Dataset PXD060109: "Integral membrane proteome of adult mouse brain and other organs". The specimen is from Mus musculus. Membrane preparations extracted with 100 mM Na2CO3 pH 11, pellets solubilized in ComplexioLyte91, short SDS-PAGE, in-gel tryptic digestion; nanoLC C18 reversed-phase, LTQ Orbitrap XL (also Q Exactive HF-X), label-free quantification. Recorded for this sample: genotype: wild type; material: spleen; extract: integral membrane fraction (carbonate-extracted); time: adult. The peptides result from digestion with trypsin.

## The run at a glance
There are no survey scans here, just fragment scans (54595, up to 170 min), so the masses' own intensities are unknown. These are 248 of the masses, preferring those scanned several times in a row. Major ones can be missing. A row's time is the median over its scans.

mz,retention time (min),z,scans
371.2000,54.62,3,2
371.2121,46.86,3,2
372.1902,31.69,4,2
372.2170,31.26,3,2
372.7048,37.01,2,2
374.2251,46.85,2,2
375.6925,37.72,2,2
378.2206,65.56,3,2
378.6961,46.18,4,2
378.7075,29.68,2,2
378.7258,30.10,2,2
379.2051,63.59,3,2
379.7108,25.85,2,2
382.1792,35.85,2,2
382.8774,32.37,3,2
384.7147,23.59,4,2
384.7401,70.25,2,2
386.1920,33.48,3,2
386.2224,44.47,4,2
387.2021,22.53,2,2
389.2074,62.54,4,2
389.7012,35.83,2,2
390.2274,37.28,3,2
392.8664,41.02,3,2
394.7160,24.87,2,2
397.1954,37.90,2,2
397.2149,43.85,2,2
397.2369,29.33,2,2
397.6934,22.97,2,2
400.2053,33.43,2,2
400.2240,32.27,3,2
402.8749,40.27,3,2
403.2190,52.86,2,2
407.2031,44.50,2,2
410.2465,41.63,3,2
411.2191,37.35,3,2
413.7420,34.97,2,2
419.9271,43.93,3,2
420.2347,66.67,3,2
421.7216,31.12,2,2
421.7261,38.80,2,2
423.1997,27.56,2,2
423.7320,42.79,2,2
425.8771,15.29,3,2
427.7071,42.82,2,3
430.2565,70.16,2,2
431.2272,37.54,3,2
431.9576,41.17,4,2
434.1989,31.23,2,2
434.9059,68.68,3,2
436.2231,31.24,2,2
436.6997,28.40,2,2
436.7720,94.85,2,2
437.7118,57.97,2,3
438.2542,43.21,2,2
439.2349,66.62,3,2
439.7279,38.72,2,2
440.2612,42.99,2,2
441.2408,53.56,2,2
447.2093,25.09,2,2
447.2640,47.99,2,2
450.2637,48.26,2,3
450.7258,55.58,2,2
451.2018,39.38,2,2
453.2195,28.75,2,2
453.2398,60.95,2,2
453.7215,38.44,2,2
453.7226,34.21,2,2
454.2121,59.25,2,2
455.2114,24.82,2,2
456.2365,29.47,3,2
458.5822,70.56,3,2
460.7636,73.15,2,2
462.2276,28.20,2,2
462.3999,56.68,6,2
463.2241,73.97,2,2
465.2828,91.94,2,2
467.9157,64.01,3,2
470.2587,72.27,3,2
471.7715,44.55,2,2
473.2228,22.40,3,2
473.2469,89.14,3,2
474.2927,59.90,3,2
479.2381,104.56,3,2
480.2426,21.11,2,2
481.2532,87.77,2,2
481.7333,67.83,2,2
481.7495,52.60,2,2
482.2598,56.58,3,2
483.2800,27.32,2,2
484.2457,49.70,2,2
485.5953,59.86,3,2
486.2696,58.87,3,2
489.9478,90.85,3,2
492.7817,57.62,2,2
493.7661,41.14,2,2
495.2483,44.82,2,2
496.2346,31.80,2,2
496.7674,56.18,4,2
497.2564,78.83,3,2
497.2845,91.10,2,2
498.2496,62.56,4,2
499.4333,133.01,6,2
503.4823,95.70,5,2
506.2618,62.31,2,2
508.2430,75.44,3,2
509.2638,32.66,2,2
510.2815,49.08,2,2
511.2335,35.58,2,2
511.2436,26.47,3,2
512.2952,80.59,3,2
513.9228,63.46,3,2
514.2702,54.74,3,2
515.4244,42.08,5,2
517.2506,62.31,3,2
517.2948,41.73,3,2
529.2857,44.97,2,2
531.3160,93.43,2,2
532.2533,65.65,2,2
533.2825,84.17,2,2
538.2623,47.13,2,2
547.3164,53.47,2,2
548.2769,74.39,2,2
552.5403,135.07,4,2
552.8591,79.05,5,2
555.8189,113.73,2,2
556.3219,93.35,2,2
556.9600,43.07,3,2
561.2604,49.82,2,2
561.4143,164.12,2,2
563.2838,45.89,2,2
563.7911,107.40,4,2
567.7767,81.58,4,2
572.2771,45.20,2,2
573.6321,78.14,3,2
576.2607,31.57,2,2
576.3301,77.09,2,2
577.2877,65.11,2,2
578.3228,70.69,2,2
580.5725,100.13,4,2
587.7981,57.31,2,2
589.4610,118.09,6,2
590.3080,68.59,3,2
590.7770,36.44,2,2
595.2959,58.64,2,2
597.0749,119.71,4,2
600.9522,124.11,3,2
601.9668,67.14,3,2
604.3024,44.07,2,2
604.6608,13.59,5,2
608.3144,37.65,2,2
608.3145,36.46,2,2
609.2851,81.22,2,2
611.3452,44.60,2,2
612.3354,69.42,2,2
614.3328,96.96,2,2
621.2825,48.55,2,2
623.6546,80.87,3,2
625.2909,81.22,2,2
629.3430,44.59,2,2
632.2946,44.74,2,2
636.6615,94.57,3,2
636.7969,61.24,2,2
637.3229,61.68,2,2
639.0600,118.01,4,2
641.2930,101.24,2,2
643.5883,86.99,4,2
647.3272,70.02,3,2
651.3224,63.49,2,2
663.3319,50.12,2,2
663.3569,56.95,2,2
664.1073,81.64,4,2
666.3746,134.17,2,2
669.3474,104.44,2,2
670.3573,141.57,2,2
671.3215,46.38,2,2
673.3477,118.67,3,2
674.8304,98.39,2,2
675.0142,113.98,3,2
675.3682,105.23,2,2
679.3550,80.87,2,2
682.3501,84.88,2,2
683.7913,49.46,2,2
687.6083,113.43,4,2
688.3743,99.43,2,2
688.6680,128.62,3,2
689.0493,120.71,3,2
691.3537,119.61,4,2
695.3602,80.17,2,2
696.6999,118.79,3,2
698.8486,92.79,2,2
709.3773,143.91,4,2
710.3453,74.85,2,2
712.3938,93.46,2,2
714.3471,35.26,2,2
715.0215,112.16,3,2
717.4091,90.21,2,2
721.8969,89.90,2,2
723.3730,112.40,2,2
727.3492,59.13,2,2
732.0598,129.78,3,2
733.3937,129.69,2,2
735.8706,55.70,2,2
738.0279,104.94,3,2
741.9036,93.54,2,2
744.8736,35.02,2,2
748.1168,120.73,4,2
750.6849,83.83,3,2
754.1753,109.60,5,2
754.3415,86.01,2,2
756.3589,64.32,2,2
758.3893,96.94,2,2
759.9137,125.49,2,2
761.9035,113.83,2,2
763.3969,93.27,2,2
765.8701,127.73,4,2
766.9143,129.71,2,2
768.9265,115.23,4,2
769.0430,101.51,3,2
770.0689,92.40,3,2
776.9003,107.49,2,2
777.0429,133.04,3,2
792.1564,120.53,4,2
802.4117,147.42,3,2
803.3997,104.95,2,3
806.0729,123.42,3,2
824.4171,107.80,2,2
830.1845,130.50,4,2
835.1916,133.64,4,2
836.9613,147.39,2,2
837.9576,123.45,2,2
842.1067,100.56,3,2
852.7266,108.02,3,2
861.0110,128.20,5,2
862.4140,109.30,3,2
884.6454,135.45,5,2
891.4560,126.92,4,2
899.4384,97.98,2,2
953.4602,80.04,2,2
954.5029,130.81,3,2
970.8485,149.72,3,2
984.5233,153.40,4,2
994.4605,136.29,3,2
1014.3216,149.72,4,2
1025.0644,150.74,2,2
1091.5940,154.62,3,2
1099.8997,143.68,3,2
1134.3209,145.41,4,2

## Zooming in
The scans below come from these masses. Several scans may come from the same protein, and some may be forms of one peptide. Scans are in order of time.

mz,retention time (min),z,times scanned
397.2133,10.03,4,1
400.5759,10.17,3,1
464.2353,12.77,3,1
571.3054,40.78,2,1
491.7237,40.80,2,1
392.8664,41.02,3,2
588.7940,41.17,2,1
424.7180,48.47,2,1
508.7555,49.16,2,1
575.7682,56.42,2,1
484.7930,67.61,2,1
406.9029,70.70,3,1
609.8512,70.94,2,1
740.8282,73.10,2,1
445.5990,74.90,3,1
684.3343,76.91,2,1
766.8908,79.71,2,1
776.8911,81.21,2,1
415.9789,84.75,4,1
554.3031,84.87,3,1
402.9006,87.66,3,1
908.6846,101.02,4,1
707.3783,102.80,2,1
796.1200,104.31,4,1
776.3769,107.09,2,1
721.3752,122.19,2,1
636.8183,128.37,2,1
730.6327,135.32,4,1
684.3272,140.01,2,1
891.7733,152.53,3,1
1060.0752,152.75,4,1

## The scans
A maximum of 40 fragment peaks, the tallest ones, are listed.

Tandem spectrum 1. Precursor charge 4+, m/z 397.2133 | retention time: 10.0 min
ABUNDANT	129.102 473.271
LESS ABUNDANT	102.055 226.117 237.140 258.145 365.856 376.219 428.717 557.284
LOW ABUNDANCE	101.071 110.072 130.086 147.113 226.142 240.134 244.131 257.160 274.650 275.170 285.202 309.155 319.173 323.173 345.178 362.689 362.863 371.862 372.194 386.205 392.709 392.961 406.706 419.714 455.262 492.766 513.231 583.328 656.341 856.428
Peptide candidates:
#1 RKPSNASDKEPTQK (99%)
Protein: SAM and SH3 domain-containing protein 3 (Sash3, Q8K352)
Peak identities: 147.113 is y1 +K; 275.170 is y2 +Q; 376.219 is y3 +T; 473.271 is y4 +P; 237.140 is y4²⁺; 285.202 is b2 +RK; 583.328 is b5 +PSN; 856.428 is b8 +ASD; 428.717 is b8²⁺; 492.766 is b9²⁺ +K; 557.284 is b10²⁺ +E; 371.862 is b10³⁺; 656.341 is b12²⁺ +PT; 129.102 is y1-H2O; 130.086 is y1-NH3; 257.160 is y2-H2O; 258.145 is y2-NH3; 455.262 is y4-H2O; 226.142 is b4-H2O²⁺; 319.173 is b6-NH3²⁺; 362.689 is b7-NH3²⁺; 419.714 is b8-H2O²⁺; 392.709 is parent-H2O⁴⁺; 392.961 is parent-NH3⁴⁺; 244.131 is int(DK); 101.071 is Q immonium; 102.055 is E immonium; 372.194 is b10³⁺+i

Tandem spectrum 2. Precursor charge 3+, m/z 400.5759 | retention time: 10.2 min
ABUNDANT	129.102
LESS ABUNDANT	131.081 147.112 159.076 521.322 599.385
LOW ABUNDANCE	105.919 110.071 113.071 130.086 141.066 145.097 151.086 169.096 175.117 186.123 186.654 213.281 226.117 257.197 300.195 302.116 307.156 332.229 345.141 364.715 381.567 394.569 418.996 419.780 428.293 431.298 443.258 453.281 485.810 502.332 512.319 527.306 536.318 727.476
Peptide candidates:
#1 GTADKKPAVGKK (99%)
Protein: Large ribosomal subunit protein uL4 (Rpl4, Q9D8E6)
Peak identities: 147.112 is y1 +K; 332.229 is y3 +GK; 431.298 is y4 +V; 502.332 is y5 +A; 599.385 is y6 +P; 300.195 is y6²⁺; 727.476 is y7 +K; 428.293 is y8²⁺ +K; 485.810 is y9²⁺ +D; 521.322 is y10²⁺ +A; 381.567 is y11³⁺ +T; 159.076 is b2 +GT; 345.141 is b4 +AD; 527.306 is b11²⁺; 129.102 is y1-H2O; 130.086 is y1-NH3; 257.197 is y2-H2O; 419.780 is y8-NH3²⁺; 512.319 is y10-H2O²⁺; 141.066 is b2-H2O; 131.081 is a2; 394.569 is parent-H2O³⁺; 169.096 is int(PA); 186.123 is int(GK); 443.258 is int(ADKK); 453.281 is int(PAVGK)

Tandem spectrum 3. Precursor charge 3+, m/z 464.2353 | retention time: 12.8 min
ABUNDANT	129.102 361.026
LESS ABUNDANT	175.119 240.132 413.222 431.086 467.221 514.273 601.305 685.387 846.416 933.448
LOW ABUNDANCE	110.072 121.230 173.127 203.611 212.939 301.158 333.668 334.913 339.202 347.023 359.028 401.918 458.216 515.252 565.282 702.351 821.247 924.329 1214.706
Peptide candidates:
#1 EKVTSSGTSTTHR (99%)
Protein: Fibrinogen alpha chain (Fga, E9PV24)
Peak identities: 175.119 is y1 +R; 413.222 is y3 +TH; 514.273 is y4 +T; 601.305 is y5 +S; 301.158 is y5²⁺; 702.351 is y6 +T; 846.416 is y8 +SG; 933.448 is y9 +S; 467.221 is y9²⁺; 458.216 is y9-H2O²⁺; 240.132 is b2-H2O; 339.202 is b3-H2O; 110.072 is H immonium

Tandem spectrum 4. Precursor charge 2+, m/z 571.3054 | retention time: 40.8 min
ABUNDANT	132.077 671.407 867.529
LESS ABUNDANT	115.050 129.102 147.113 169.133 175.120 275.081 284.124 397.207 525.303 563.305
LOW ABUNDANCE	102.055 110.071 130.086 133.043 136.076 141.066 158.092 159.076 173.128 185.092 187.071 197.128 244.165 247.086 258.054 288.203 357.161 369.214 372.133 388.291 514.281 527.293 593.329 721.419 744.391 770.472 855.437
Peptide candidates:
#1 NC[Carbamidomethyl]PVPADLKK (99%)
Protein: Syncollin (Sycn, Q8VCK7)
Peak identities: 147.113 is y1 +K; 388.291 is y3 +LK; 671.407 is y6 +PAD; 770.472 is y7 +V; 867.529 is y8 +P; 514.281 is y9²⁺ +C[Carbamidomethyl]; 275.081 is b2 +NC[Carbamidomethyl]; 372.133 is b3 +P; 129.102 is y1-H2O; 130.086 is y1-NH3; 258.054 is b2-NH3; 247.086 is a2; 159.076 is int(AD-CO); 169.133 is int(PV-CO); 187.071 is int(AD); 197.128 is int(PV); 284.124 is int(PAD); 357.161 is int(C[Carbamidomethyl]PV); 397.207 is int(PADL); 525.303 is int(PADLK); 593.329 is int(PVPADL); 133.043 is C(cam) immonium

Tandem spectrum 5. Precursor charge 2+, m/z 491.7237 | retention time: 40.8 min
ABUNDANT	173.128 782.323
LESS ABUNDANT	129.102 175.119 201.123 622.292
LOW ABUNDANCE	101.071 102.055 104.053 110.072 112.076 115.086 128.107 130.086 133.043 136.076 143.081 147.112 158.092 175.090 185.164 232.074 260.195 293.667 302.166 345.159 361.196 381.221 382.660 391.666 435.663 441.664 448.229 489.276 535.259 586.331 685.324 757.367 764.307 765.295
Peptide candidates:
#1 TVC[Carbamidomethyl]SSSWR (99%)
Protein: T-cell surface glycoprotein CD5 (Cd5, P13379)
Peak identities: 175.119 is y1 +R; 361.196 is y2 +W; 448.229 is y3 +S; 535.259 is y4 +S; 622.292 is y5 +S; 782.323 is y6 +C[Carbamidomethyl]; 391.666 is y6²⁺; 201.123 is b2 +TV; 158.092 is y1-NH3; 764.307 is y6-H2O; 765.295 is y6-NH3; 382.660 is y6-H2O²⁺; 173.128 is a2; 133.043 is C(cam) immonium

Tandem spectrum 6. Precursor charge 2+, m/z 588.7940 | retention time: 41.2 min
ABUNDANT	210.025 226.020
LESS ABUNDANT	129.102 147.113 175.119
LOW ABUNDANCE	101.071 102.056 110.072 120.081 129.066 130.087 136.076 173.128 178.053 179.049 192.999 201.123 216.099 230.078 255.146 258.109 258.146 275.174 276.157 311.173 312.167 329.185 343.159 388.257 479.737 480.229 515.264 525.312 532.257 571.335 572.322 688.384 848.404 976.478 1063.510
Peptide candidates:
#1 LSQC[Carbamidomethyl]YHLQK (99%)
Protein: T-cell surface glycoprotein CD5 (Cd5, P13379)
Peak identities: 147.113 is y1 +K; 275.174 is y2 +Q; 388.257 is y3 +L; 525.312 is y4 +H; 688.384 is y5 +Y; 848.404 is y6 +C[Carbamidomethyl]; 976.478 is y7 +Q; 1063.510 is y8 +S; 532.257 is y8²⁺; 201.123 is b2 +LS; 329.185 is b3 +Q; 129.102 is y1-H2O; 130.087 is y1-NH3; 258.146 is y2-NH3; 480.229 is y7-NH3²⁺; 311.173 is b3-H2O; 173.128 is a2; 101.071 is Q immonium; 110.072 is H immonium; 136.076 is Y immonium

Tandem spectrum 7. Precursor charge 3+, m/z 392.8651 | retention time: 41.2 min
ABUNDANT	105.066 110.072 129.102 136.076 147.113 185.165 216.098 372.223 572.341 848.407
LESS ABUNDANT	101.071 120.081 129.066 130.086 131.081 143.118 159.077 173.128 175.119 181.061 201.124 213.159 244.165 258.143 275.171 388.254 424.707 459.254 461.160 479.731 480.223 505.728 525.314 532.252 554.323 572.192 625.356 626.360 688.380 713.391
The same neutral mass as scan 6, at another charge and at about the same time. Recurring here: scan 6's b2, y1, y2, y3, y4, y5, y6 and y8²⁺.
Peptide candidates:
#1 LSQC[Carbamidomethyl]YHLQK (99%)
Protein: T-cell surface glycoprotein CD5 (Cd5, P13379)
Peak identities: 147.113 is y1 +K; 275.171 is y2 +Q; 388.254 is y3 +L; 525.314 is y4 +H; 688.380 is y5 +Y; 848.407 is y6 +C[Carbamidomethyl]; 424.707 is y6²⁺; 532.252 is y8²⁺ +SQ; 201.124 is b2 +LS; 129.102 is y1-H2O; 130.086 is y1-NH3; 258.143 is y2-NH3; 480.223 is y7-NH3²⁺; 173.128 is a2; 216.098 is int(SQ); 461.160 is int(C[Carbamidomethyl]YH); 101.071 is Q immonium; 110.072 is H immonium; 136.076 is Y immonium

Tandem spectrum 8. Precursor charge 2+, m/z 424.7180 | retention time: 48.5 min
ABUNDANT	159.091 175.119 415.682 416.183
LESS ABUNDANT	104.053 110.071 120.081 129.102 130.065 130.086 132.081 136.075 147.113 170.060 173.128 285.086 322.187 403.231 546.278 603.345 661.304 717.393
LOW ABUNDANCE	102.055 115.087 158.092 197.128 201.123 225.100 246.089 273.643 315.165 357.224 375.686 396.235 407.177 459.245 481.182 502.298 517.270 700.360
Peptide candidates:
#1 MNTVLS[Formyl]R (90%)
Protein: Signal peptidase complex subunit 3 (Spcs3, Q6ZWQ7)
Peak identities: 175.119 is y1 +R; 403.231 is y3 +LS[Formyl]; 502.298 is y4 +V; 603.345 is y5 +T; 717.393 is y6 +N; 246.089 is b2 +MN; 158.092 is y1-NH3; 700.360 is y6-NH3; 104.053 is M immonium

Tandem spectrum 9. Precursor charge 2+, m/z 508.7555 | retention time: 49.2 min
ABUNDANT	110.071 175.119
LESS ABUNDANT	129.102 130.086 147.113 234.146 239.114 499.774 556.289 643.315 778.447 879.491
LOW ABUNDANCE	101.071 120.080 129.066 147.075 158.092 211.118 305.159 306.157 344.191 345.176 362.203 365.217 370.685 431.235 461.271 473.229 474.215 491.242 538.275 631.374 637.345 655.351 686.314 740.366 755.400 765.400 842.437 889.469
Peptide candidates:
#1 SSSFKDFAK (90%)
Protein: SAM and SH3 domain-containing protein 3 (Sash3, Q8K352)
Peak identities: 147.113 is y1 +K; 365.217 is y3 +FA; 755.400 is y6 +FKD; 842.437 is y7 +S; 129.102 is y1-H2O; 130.086 is y1-NH3; 147.075 is a2; 120.080 is F immonium
Likely interfering peptide: HTFGLVQSK, 2+, precursor 508.78. Ions: 234.146 is y2; 239.114 is b2; 362.203 is y3; 461.271 is y4; 556.289 is b5; 631.374 is y6; 778.447 is y7; 879.491 is y8

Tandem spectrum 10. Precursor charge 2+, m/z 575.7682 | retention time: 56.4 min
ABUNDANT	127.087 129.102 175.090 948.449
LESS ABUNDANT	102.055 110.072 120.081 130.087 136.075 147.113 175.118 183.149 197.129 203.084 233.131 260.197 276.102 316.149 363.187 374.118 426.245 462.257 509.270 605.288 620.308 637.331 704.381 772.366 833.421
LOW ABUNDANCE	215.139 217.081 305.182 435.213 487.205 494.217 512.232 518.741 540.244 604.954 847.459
Peptide candidates:
#1 AMDEEIVSEK (99%)
Protein: Sodium/hydrogen exchanger 6 (Slc9a6, A1L3P4)
Peak identities: 147.113 is y1 +K; 363.187 is y3 +SE; 462.257 is y4 +V; 704.381 is y6 +EI; 833.421 is y7 +E; 948.449 is y8 +D; 540.244 is y9²⁺ +M; 203.084 is b2 +AM; 129.102 is y1-H2O; 130.087 is y1-NH3; 175.090 is a2; 316.149 is int(VSE); 374.118 is int(DEE); 487.205 is int(DEEI); 102.055 is E immonium

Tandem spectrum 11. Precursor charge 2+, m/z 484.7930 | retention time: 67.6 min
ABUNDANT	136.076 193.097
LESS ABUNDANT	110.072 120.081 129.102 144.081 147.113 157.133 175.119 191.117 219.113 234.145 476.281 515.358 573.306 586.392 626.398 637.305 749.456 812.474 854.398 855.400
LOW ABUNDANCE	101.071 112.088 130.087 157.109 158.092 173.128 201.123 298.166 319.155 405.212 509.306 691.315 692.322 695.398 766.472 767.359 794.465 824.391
Peptide candidates:
#1 RWPVVGVR (99%)
Protein: Glycerol-3-phosphate dehydrogenase, mitochondrial (Gpd2, Q64521)
Peak identities: 175.119 is y1 +R; 626.398 is y6; 812.474 is y7 +W; 695.398 is b6; 794.465 is b7 +V; 157.109 is y1-H2O; 158.092 is y1-NH3; 766.472 is a7; 476.281 is parent-NH3²⁺; 112.088 is R-NH3 immonium

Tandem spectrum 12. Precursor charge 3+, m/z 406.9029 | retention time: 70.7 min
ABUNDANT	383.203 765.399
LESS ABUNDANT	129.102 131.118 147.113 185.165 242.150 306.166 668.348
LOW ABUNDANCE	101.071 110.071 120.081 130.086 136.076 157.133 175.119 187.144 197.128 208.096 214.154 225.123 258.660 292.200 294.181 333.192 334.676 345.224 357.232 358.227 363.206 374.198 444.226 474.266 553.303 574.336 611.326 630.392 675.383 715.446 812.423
Peptide candidates:
#1 LQLVPGHEGLR (99%)
Protein: T-cell surface glycoprotein CD5 (Cd5, P13379)
Peak identities: 175.119 is y1 +R; 345.224 is y3 +GL; 474.266 is y4 +E; 611.326 is y5 +H; 306.166 is y5²⁺; 668.348 is y6 +G; 334.676 is y6²⁺; 765.399 is y7 +P; 383.203 is y7²⁺; 553.303 is y10²⁺ +QLV; 242.150 is b2 +LQ; 374.198 is y7-H2O²⁺; 225.123 is b2-NH3; 214.154 is a2; 197.128 is int(VP); 101.071 is Q immonium; 110.071 is H immonium

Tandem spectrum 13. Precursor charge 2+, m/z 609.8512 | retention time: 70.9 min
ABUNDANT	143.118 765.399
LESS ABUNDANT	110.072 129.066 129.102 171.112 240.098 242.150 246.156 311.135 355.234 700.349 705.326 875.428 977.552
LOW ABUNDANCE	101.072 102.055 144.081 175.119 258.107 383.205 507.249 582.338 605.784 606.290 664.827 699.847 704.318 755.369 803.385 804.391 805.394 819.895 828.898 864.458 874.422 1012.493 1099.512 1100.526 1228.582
Same neutral mass as scan 12, at another charge and at about the same time. Shared peaks include scan 12's b2, y1, y7 and y7²⁺.
Peptide candidates:
#1 LQLVPGHEGLR (90%)
Protein: T-cell surface glycoprotein CD5 (Cd5, P13379)
Peak identities: 175.119 is y1 +R; 765.399 is y7; 383.205 is y7²⁺; 977.552 is y9 +LV; 242.150 is b2 +LQ; 355.234 is b3 +L; 101.072 is Q immonium; 102.055 is E immonium; 110.072 is H immonium

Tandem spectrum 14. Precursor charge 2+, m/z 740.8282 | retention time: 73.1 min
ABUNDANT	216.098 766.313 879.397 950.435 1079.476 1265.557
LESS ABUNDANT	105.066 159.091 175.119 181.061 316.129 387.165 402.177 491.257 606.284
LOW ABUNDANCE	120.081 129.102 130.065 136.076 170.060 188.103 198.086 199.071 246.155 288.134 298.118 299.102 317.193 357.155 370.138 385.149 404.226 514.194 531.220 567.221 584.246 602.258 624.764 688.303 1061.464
Peptide candidates:
#1 SQWEALC[Carbamidomethyl]DSSAAR (99%)
Protein: T-cell surface glycoprotein CD5 (Cd5, P13379)
Peak identities: 175.119 is y1 +R; 246.155 is y2 +A; 317.193 is y3 +A; 404.226 is y4 +S; 491.257 is y5 +S; 606.284 is y6 +D; 766.313 is y7 +C[Carbamidomethyl]; 879.397 is y8 +L; 950.435 is y9 +A; 1079.476 is y10 +E; 1265.557 is y11 +W; 216.098 is b2 +SQ; 402.177 is b3 +W; 531.220 is b4 +E; 602.258 is b5 +A; 1061.464 is y10-H2O; 624.764 is y11-NH3²⁺; 688.303 is y12-H2O²⁺; 198.086 is b2-H2O; 199.071 is b2-NH3; 385.149 is b3-NH3; 514.194 is b4-NH3; 584.246 is b5-H2O; 188.103 is a2; 288.134 is int(WE-CO); 298.118 is int(WE-H2O); 316.129 is int(WE); 387.165 is int(WEA); 159.091 is W immonium

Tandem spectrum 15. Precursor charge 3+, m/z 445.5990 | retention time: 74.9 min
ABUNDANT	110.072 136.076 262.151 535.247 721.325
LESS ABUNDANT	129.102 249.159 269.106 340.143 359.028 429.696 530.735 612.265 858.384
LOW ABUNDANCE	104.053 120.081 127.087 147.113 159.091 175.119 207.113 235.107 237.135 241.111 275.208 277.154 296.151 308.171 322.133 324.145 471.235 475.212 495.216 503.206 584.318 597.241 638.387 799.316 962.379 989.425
Peptide candidates:
#1 VHAYIISYLKK (99%)
Protein: EH domain-containing protein 2 (Ehd2, Q8BH64) (or a close relative)
Peak identities: 147.113 is y1 +K; 275.208 is y2 +K; 638.387 is y5 +SYL; 237.135 is b2 +VH; 308.171 is b3 +A; 471.235 is b4 +Y; 584.318 is b5 +I; 129.102 is y1-H2O; 110.072 is H immonium; 136.076 is Y immonium
Likely interfering peptide: IYAMHWGTDSR, 3+, precursor 446.21. Ions: 175.119 is y1; 262.151 is y2; 277.154 is b2; 535.247 is y5; 721.325 is y6; 858.384 is y7; 989.425 is y8

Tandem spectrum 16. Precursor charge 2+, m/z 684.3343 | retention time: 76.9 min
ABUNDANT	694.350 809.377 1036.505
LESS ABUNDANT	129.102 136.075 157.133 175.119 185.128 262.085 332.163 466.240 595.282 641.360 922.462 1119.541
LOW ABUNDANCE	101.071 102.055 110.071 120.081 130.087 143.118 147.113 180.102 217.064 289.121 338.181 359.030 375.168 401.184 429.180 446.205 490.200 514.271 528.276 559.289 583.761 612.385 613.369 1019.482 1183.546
Peptide candidates:
#1 AIM[Oxidation]NLDVEQYR (99%)
Protein: Glycerol-3-phosphate dehydrogenase, mitochondrial (Gpd2, Q64521)
Peak identities: 175.119 is y1 +R; 338.181 is y2 +Y; 466.240 is y3 +Q; 595.282 is y4 +E; 694.350 is y5 +V; 809.377 is y6 +D; 922.462 is y7 +L; 1036.505 is y8 +N; 1183.546 is y9 +M[Oxidation]; 185.128 is b2 +AI; 332.163 is b3 +M[Oxidation]; 446.205 is b4 +N; 559.289 is b5 +L; 1019.482 is y8-NH3; 1119.541 is y9-CH4SO; 583.761 is y9-NH3²⁺; 429.180 is b4-NH3; 157.133 is a2; 262.085 is int(M[Oxidation]N); 375.168 is int(IM[Oxidation]N); 101.071 is Q immonium; 102.055 is E immonium; 136.075 is Y immonium

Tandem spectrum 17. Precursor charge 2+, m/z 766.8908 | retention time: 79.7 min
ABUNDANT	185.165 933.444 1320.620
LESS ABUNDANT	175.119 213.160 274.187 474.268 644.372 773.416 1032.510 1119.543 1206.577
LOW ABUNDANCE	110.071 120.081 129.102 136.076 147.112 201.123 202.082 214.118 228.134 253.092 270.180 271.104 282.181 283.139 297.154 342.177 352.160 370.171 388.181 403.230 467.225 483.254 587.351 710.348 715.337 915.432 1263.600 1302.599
Peptide candidates:
#1 LVGGSSVC[Carbamidomethyl]EGIAEVR (99%)
Protein: T-cell surface glycoprotein CD5 (Cd5, P13379)
Peak identities: 175.119 is y1 +R; 274.187 is y2 +V; 403.230 is y3 +E; 474.268 is y4 +A; 587.351 is y5 +I; 644.372 is y6 +G; 773.416 is y7 +E; 933.444 is y8 +C[Carbamidomethyl]; 467.225 is y8²⁺; 1032.510 is y9 +V; 1119.543 is y10 +S; 1206.577 is y11 +S; 1263.600 is y12 +G; 1320.620 is y13 +G; 710.348 is y14²⁺ +V; 213.160 is b2 +LV; 270.180 is b3 +G; 915.432 is y8-H2O; 1302.599 is y13-H2O; 483.254 is b6-H2O; 185.165 is a2; 202.082 is int(GGS); 214.118 is int(VGG)

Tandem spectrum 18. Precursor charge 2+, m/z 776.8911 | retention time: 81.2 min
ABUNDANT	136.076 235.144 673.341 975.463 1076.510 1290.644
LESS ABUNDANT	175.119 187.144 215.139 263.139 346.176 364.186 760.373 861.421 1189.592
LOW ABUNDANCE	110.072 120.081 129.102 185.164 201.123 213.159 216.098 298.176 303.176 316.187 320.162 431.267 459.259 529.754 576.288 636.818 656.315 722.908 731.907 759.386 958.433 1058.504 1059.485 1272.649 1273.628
Peptide candidates:
#1 YVTLTNTSPSWQR (99%)
Protein: G-protein coupled receptor 182 (Gpr182, P43142)
Peak identities: 175.119 is y1 +R; 303.176 is y2 +Q; 576.288 is y4 +SW; 673.341 is y5 +P; 760.373 is y6 +S; 861.421 is y7 +T; 975.463 is y8 +N; 1076.510 is y9 +T; 1189.592 is y10 +L; 1290.644 is y11 +T; 263.139 is b2 +YV; 364.186 is b3 +T; 656.315 is y5-NH3; 958.433 is y8-NH3; 1058.504 is y9-H2O; 1059.485 is y9-NH3; 529.754 is y9-H2O²⁺; 636.818 is y11-H2O²⁺; 346.176 is b3-H2O; 459.259 is b4-H2O; 235.144 is a2; 187.144 is int(TL-CO); 201.123 is int(VT); 215.139 is int(TL); 216.098 is int(TN); 298.176 is int(TLT-H2O); 316.187 is int(TLT); 136.076 is Y immonium

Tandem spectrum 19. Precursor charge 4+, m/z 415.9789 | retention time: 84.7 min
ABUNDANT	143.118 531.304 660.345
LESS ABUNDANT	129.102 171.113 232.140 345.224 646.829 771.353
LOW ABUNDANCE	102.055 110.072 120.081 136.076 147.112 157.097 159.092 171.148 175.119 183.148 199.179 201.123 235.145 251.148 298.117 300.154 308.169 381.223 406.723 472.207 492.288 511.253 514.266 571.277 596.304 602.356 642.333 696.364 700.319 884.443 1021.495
Peptide candidates:
#1 LGVVTGLHLAEVC[Carbamidomethyl]HR (99%)
Protein: Isoform 1 of Natural resistance-associated macrophage protein 2 (Slc11a2, P49282-2) (or a close relative)
Peak identities: 175.119 is y1 +R; 472.207 is y3 +C[Carbamidomethyl]H; 571.277 is y4 +V; 700.319 is y5 +E; 771.353 is y6 +A; 884.443 is y7 +L; 1021.495 is y8 +H; 511.253 is y8²⁺; 596.304 is y10²⁺ +GL; 646.829 is y11²⁺ +T; 696.364 is y12²⁺ +V; 171.113 is b2 +LG; 143.118 is a2; 129.102 is int(GV-CO); 157.097 is int(GV); 201.123 is int(VT); 251.148 is int(LH); 300.154 is int(AEV); 308.169 is int(GLH); 102.055 is E immonium; 110.072 is H immonium

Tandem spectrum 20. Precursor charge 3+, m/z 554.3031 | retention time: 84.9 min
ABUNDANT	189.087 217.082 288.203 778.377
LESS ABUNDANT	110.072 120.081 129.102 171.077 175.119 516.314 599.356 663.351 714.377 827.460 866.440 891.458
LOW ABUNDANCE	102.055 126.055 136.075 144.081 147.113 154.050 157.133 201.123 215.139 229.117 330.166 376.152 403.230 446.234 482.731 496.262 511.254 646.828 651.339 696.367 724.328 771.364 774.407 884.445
Same neutral mass as scan 19, at another charge and at about the same time. Recurring here: scan 19's y1, y6, y7, y8²⁺, y11²⁺ and y12²⁺.
Peptide candidates:
#1 LGVVTGLHLAEVC[Carbamidomethyl]HR (90%)
Protein: Isoform 1 of Natural resistance-associated macrophage protein 2 (Slc11a2, P49282-2) (or a close relative)
Peak identities: 175.119 is y1 +R; 771.364 is y6; 884.445 is y7 +L; 511.254 is y8²⁺ +H; 646.828 is y11²⁺ +TGL; 696.367 is y12²⁺ +V; 774.407 is y14²⁺ +GV; 866.440 is y7-H2O; 102.055 is E immonium; 110.072 is H immonium

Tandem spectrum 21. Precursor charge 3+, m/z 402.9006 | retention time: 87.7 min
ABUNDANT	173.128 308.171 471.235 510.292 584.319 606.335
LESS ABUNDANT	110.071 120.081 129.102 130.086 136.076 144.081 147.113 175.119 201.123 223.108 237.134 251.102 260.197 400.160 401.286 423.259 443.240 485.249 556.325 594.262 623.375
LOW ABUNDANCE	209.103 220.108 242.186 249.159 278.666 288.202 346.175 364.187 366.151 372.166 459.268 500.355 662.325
Relative to scan 15, this peptide measures about 128.10 Da lighter. Recurring here: that scan's b2, b3, b4, b5 and y1. Shifted by that mass: that scan's y5 to 510.292 (y4 here).
Peptide candidates:
#1 VHAYIISYLK (99%)
Protein: EH domain-containing protein 2 (Ehd2, Q8BH64) (or a close relative)
Peak identities: 147.113 is y1 +K; 260.197 is y2 +L; 423.259 is y3 +Y; 510.292 is y4 +S; 623.375 is y5 +I; 237.134 is b2 +VH; 308.171 is b3 +A; 471.235 is b4 +Y; 584.319 is b5 +I; 129.102 is y1-H2O; 130.086 is y1-NH3; 242.186 is y2-H2O; 443.240 is a4; 556.325 is a5; 173.128 is int(IS-CO); 201.123 is int(IS); 209.103 is int(HA); 223.108 is int(SY-CO); 251.102 is int(SY); 346.175 is int(ISY-H2O); 364.187 is int(ISY); 372.166 is int(HAY); 485.249 is int(HAYI); 110.071 is H immonium; 136.076 is Y immonium

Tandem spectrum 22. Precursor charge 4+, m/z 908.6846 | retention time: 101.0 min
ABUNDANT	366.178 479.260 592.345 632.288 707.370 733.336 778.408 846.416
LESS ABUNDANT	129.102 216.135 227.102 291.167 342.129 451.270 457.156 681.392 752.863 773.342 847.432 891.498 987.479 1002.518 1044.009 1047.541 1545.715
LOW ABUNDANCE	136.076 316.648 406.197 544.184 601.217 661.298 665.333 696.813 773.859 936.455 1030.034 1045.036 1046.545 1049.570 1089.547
Peptide candidates:
#1 SKPSSPVVSEKEFNLDDNIPEDDSGVLTPEDSGK (90%)
Protein: SAM and SH3 domain-containing protein 3 (Sash3, Q8K352)
Peak identities: 291.167 is y3 +SGK; 406.197 is y4 +D; 632.288 is y6 +PE; 316.648 is y6²⁺; 733.336 is y7 +T; 846.416 is y8 +L; 1002.518 is y10 +GV; 1089.547 is y11 +S; 1545.715 is y15; 773.342 is y15²⁺; 216.135 is b2 +SK; 987.479 is b18²⁺; 1044.009 is b19²⁺ +I; 129.102 is y1-H2O; 342.129 is int(PED); 457.156 is int(PEDD)

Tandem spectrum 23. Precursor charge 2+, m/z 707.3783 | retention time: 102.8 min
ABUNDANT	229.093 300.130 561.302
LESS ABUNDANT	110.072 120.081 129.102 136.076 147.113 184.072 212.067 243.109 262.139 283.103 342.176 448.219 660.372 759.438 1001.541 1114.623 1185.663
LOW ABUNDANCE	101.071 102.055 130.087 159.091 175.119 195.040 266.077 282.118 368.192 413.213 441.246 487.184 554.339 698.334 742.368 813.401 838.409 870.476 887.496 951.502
Peptide candidates:
#1 NNALNQVVLWDK (99%)
Protein: Signal peptidase complex subunit 3 (Spcs3, Q6ZWQ7)
Peak identities: 147.113 is y1 +K; 262.139 is y2 +D; 448.219 is y3 +W; 561.302 is y4 +L; 660.372 is y5 +V; 759.438 is y6 +V; 887.496 is y7 +Q; 1001.541 is y8 +N; 1114.623 is y9 +L; 1185.663 is y10 +A; 229.093 is b2 +NN; 300.130 is b3 +A; 413.213 is b4 +L; 129.102 is y1-H2O; 130.087 is y1-NH3; 870.476 is y7-NH3; 212.067 is b2-NH3; 282.118 is b3-H2O; 283.103 is b3-NH3; 243.109 is int(NQ); 342.176 is int(NQV); 441.246 is int(NQVV); 101.071 is Q immonium; 159.091 is W immonium

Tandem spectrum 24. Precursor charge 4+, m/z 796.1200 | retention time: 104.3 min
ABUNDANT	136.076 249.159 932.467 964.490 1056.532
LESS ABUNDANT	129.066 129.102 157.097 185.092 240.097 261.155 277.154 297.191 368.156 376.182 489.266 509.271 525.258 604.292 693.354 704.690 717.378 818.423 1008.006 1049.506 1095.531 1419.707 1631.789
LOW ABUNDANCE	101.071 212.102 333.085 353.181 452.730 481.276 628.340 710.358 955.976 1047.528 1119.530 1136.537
Peptide candidates:
#1 EQQC[Carbamidomethyl]GDLISFHTVDADKTSPGFLC[Carbamidomethyl]AQEK (60%)
Protein: T-cell surface glycoprotein CD5 (Cd5, P13379), if the peptide is right
Peak identities: 1049.506 is y9; 525.258 is y9²⁺; 1136.537 is y10 +S; 1119.530 is y20²⁺; 129.102 is y1-H2O; 240.097 is b2-H2O; 368.156 is b3-H2O; 101.071 is Q immonium

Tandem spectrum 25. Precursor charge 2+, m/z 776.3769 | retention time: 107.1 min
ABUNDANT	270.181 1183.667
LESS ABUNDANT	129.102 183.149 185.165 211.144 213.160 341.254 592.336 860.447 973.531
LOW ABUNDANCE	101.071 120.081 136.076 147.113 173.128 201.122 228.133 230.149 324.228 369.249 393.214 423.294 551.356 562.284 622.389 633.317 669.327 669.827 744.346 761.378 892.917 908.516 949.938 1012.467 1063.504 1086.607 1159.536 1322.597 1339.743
Peptide candidates:
#1 TKYFFFDDGNGLK (90%)
Protein: Signal peptidase complex subunit 3 (Spcs3, Q6ZWQ7)
Peak identities: 147.113 is y1 +K; 1012.467 is y9; 1159.536 is y10 +F; 1322.597 is y11 +Y; 230.149 is b2 +TK; 393.214 is b3 +Y; 129.102 is y1-H2O; 120.081 is F immonium; 136.076 is Y immonium
Likely interfering peptide: VLGVPIIVQASQAEK, 2+, precursor 776.46. Ions: 213.160 is b2; 270.181 is b3; 369.249 is b4; 562.284 is y5; 633.317 is y6; 761.378 is y7; 860.447 is y8; 973.531 is y9; 1086.607 is y10; 1183.667 is y11

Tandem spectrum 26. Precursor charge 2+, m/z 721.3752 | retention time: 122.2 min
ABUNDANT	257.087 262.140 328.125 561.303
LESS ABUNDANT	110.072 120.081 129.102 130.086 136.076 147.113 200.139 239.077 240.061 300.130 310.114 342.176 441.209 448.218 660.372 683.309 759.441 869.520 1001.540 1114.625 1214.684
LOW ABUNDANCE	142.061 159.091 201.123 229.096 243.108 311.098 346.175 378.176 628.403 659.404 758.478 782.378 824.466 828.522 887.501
Compared with scan 23, this peptide measures about 27.99 Da heavier. Shared peaks include scan 23's y2, y3, y4, y5, y6, y7, y8 and y9. Moved by the same mass: that scan's b2 to 257.087, b3 to 328.125, b4 to 441.209.
Peptide candidates:
#1 [Formyl]-NNALNQVVLWDK (80%)
Protein: Signal peptidase complex subunit 3 (Spcs3, Q6ZWQ7), if the peptide is right
Peak identities: 147.113 is y1 +K; 262.140 is y2 +D; 448.218 is y3 +W; 561.303 is y4 +L; 660.372 is y5 +V; 759.441 is y6 +V; 887.501 is y7 +Q; 1001.540 is y8 +N; 1114.625 is y9 +L; 257.087 is b2 +[Formyl]-NN; 328.125 is b3 +A; 441.209 is b4 +L; 683.309 is b6 +NQ; 782.378 is b7 +V; 129.102 is y1-H2O; 130.086 is y1-NH3; 239.077 is b2-H2O; 240.061 is b2-NH3; 310.114 is b3-H2O; 311.098 is b3-NH3; 229.096 is a2; 300.130 is a3; 243.108 is int(NQ); 342.176 is int(NQV); 159.091 is W immonium

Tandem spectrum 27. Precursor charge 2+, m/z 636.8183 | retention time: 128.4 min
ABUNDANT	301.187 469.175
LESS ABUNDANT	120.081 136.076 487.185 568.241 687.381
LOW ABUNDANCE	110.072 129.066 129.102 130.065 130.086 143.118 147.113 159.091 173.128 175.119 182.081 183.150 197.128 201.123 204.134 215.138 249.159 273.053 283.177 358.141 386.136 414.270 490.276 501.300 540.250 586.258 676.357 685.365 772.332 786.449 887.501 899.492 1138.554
Peptide candidates:
#1 C[Pyro-carbamidomethyl]EITVWSLPGK (75%)
Protein: Syncollin (Sycn, Q8VCK7), if the peptide is right
Peak identities: 147.113 is y1 +K; 204.134 is y2 +G; 301.187 is y3 +P; 414.270 is y4 +L; 501.300 is y5 +S; 687.381 is y6 +W; 786.449 is y7 +V; 887.501 is y8 +T; 273.053 is b2 +C[Pyro-carbamidomethyl]E; 386.136 is b3 +I; 487.185 is b4 +T; 586.258 is b5 +V; 772.332 is b6 +W; 129.102 is y1-H2O; 130.086 is y1-NH3; 283.177 is y3-H2O; 469.175 is b4-H2O; 568.241 is b5-H2O; 358.141 is a3; 173.128 is int(TV-CO); 197.128 is int(IT-H2O); 201.123 is int(TV); 215.138 is int(IT); 159.091 is W immonium

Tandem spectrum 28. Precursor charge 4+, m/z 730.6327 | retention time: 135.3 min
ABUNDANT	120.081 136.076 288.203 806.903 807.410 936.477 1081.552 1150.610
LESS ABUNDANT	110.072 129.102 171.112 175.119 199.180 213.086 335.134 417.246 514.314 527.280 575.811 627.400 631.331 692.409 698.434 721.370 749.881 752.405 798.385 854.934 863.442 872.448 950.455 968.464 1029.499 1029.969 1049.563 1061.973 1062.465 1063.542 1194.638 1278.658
Peptide candidates:
#1 IGLEEHTSTLLLNGYQTLEDFKELR (99%)
Protein: SAM and SH3 domain-containing protein 3 (Sash3, Q8K352)
Peak identities: 175.119 is y1 +R; 288.203 is y2 +L; 417.246 is y3 +E; 692.409 is y5 +FK; 936.477 is y7 +ED; 1049.563 is y8 +L; 1150.610 is y9 +T; 575.811 is y9²⁺; 1278.658 is y10 +Q; 721.370 is y11²⁺ +Y; 749.881 is y12²⁺ +G; 806.903 is y13²⁺ +N; 863.442 is y14²⁺ +L; 171.112 is b2 +IG; 968.464 is b9; 1081.552 is b10 +L; 1194.638 is b11 +L; 631.331 is y10-NH3²⁺; 798.385 is y13-NH3²⁺; 854.934 is y14-NH3²⁺; 950.455 is b9-H2O; 1063.542 is b10-H2O; 335.134 is int(NGY); 110.072 is H immonium; 120.081 is F immonium; 136.076 is Y immonium; 807.410 is y13²⁺+i

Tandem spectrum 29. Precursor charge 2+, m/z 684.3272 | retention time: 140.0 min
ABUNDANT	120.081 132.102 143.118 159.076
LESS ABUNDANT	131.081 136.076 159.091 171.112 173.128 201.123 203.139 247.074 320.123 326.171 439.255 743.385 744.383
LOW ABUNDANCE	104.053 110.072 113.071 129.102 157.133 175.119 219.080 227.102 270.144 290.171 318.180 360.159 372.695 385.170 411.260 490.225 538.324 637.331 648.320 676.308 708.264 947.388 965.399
Peptide candidates:
#1 GIFGDWSDSISAL (99%)
Protein: Syncollin (Sycn, Q8VCK7)
Peak identities: 132.102 is y1 +L; 203.139 is y2 +A; 290.171 is y3 +S; 171.112 is b2 +GI; 318.180 is b3 +F; 490.225 is b5 +GD; 676.308 is b6 +W; 965.399 is b9 +SDS; 947.388 is b9-H2O; 143.118 is a2; 131.081 is int(SA-CO); 159.076 is int(SA); 173.128 is int(SI-CO); 201.123 is int(SI); 320.123 is int(FGD); 120.081 is F immonium; 159.091 is W immonium

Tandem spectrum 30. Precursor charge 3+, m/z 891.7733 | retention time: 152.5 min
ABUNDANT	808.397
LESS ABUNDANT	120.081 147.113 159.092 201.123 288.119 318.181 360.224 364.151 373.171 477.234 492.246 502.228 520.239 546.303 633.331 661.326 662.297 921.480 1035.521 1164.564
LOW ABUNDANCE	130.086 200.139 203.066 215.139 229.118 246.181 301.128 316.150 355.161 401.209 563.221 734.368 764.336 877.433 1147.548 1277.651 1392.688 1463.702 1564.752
Peptide candidates:
#1 SDLGFITFDITADLENIFDWNVK (99%)
Protein: Signal peptidase complex subunit 3 (Spcs3, Q6ZWQ7)
Peak identities: 147.113 is y1 +K; 246.181 is y2 +V; 360.224 is y3 +N; 546.303 is y4 +W; 661.326 is y5 +D; 808.397 is y6 +F; 921.480 is y7 +I; 1035.521 is y8 +N; 1164.564 is y9 +E; 1277.651 is y10 +L; 1392.688 is y11 +D; 1463.702 is y12 +A; 1564.752 is y13 +T; 203.066 is b2 +SD; 316.150 is b3 +L; 373.171 is b4 +G; 520.239 is b5 +F; 633.331 is b6 +I; 734.368 is b7 +T; 130.086 is y1-NH3; 1147.548 is y9-NH3; 355.161 is b4-H2O; 502.228 is b5-H2O; 492.246 is a5; 201.123 is int(DL-CO); 215.139 is int(IT); 229.118 is int(DL); 288.119 is int(TAD); 301.128 is int(WN); 318.181 is int(LGF); 364.151 is int(TFD); 477.234 is int(ITFD); 563.221 is int(FDWN); 120.081 is F immonium; 159.092 is W immonium

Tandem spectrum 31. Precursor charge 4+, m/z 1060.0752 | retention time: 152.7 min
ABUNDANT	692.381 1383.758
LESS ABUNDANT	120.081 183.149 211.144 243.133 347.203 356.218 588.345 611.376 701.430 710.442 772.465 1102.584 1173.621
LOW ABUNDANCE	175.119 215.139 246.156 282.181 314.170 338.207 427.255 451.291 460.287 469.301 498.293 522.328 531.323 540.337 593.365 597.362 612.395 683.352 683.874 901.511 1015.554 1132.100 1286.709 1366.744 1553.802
Peptide candidates: none found

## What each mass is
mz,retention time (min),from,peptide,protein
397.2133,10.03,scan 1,RKPSNASDKEPTQK,Sash3
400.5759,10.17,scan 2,GTADKKPAVGKK,Rpl4
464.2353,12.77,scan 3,EKVTSSGTSTTHR,Fga
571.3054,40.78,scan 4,NC[Carbamidomethyl]PVPADLKK,Sycn
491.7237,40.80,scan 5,TVC[Carbamidomethyl]SSSWR,Cd5
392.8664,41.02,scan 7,LSQC[Carbamidomethyl]YHLQK,Cd5
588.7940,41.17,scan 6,LSQC[Carbamidomethyl]YHLQK,Cd5
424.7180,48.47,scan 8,MNTVLS[Formyl]R,Spcs3
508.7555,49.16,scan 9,SSSFKDFAK,Sash3
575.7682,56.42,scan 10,AMDEEIVSEK,Slc9a6
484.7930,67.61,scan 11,RWPVVGVR,Gpd2
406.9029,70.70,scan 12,LQLVPGHEGLR,Cd5
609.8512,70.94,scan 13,LQLVPGHEGLR,Cd5
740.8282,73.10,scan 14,SQWEALC[Carbamidomethyl]DSSAAR,Cd5
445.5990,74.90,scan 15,VHAYIISYLKK,Ehd2 (or a close relative)
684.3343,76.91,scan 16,AIM[Oxidation]NLDVEQYR,Gpd2
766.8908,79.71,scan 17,LVGGSSVC[Carbamidomethyl]EGIAEVR,Cd5
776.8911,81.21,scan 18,YVTLTNTSPSWQR,Gpr182
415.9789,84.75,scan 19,LGVVTGLHLAEVC[Carbamidomethyl]HR,Slc11a2 (or a close relative)
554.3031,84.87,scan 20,LGVVTGLHLAEVC[Carbamidomethyl]HR,Slc11a2 (or a close relative)
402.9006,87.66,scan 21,VHAYIISYLK,Ehd2 (or a close relative)
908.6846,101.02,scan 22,SKPSSPVVSEKEFNLDDNIPEDDSGVLTPEDSGK,Sash3
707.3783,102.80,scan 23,NNALNQVVLWDK,Spcs3
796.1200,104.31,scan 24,EQQC[Carbamidomethyl]GDLISFHTVDADKTSPGFLC[Carbamidomethyl]AQEK (uncertain),"Cd5, if the peptide is right"
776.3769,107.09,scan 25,TKYFFFDDGNGLK,Spcs3
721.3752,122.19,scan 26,[Formyl]-NNALNQVVLWDK (uncertain),"Spcs3, if the peptide is right"
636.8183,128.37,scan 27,C[Pyro-carbamidomethyl]EITVWSLPGK (uncertain),"Sycn, if the peptide is right"
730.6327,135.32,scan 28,IGLEEHTSTLLLNGYQTLEDFKELR,Sash3
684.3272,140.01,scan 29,GIFGDWSDSISAL,Sycn
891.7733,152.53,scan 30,SDLGFITFDITADLENIFDWNVK,Spcs3
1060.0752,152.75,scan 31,no label,-

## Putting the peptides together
- Scans 1, 9, 22 and 28: 4 peptides of SAM and SH3 domain-containing protein 3 (Sash3, Q8K352). These scans cover residues 4-17, 25-67 and 264-288 of its 380 residues.
- Scans 4 and 29: 2 peptides of Syncollin (Sycn, Q8VCK7). These scans cover residues 22-31 and 117-129 of its 134 residues. Scan 27 may belong here too.
- Scans 5, 6, 7, 12, 13, 14 and 17: 5 peptides of T-cell surface glycoprotein CD5 (Cd5, P13379). These scans cover residues 57-64, 159-169, 278-292, 295-307 and 346-354 of its 494 residues. Scan 24 may belong here too.
- Scans 8, 23, 25 and 30: 4 peptides of Signal peptidase complex subunit 3 (Spcs3, Q6ZWQ7). These scans cover residues 1-7, 61-83, 97-108 and 125-137 of its 180 residues. Scan 26 may belong here too.
- Scans 11 and 16: 2 peptides of Glycerol-3-phosphate dehydrogenase, mitochondrial (Gpd2, Q64521). These scans cover residues 125-135 and 518-525 of its 727 residues.
- Scans 15 and 21: 2 peptides of EH domain-containing protein 2 (Ehd2, Q8BH64). These scans cover residues 306-316 of its 543 residues. Each could also come from a close relative.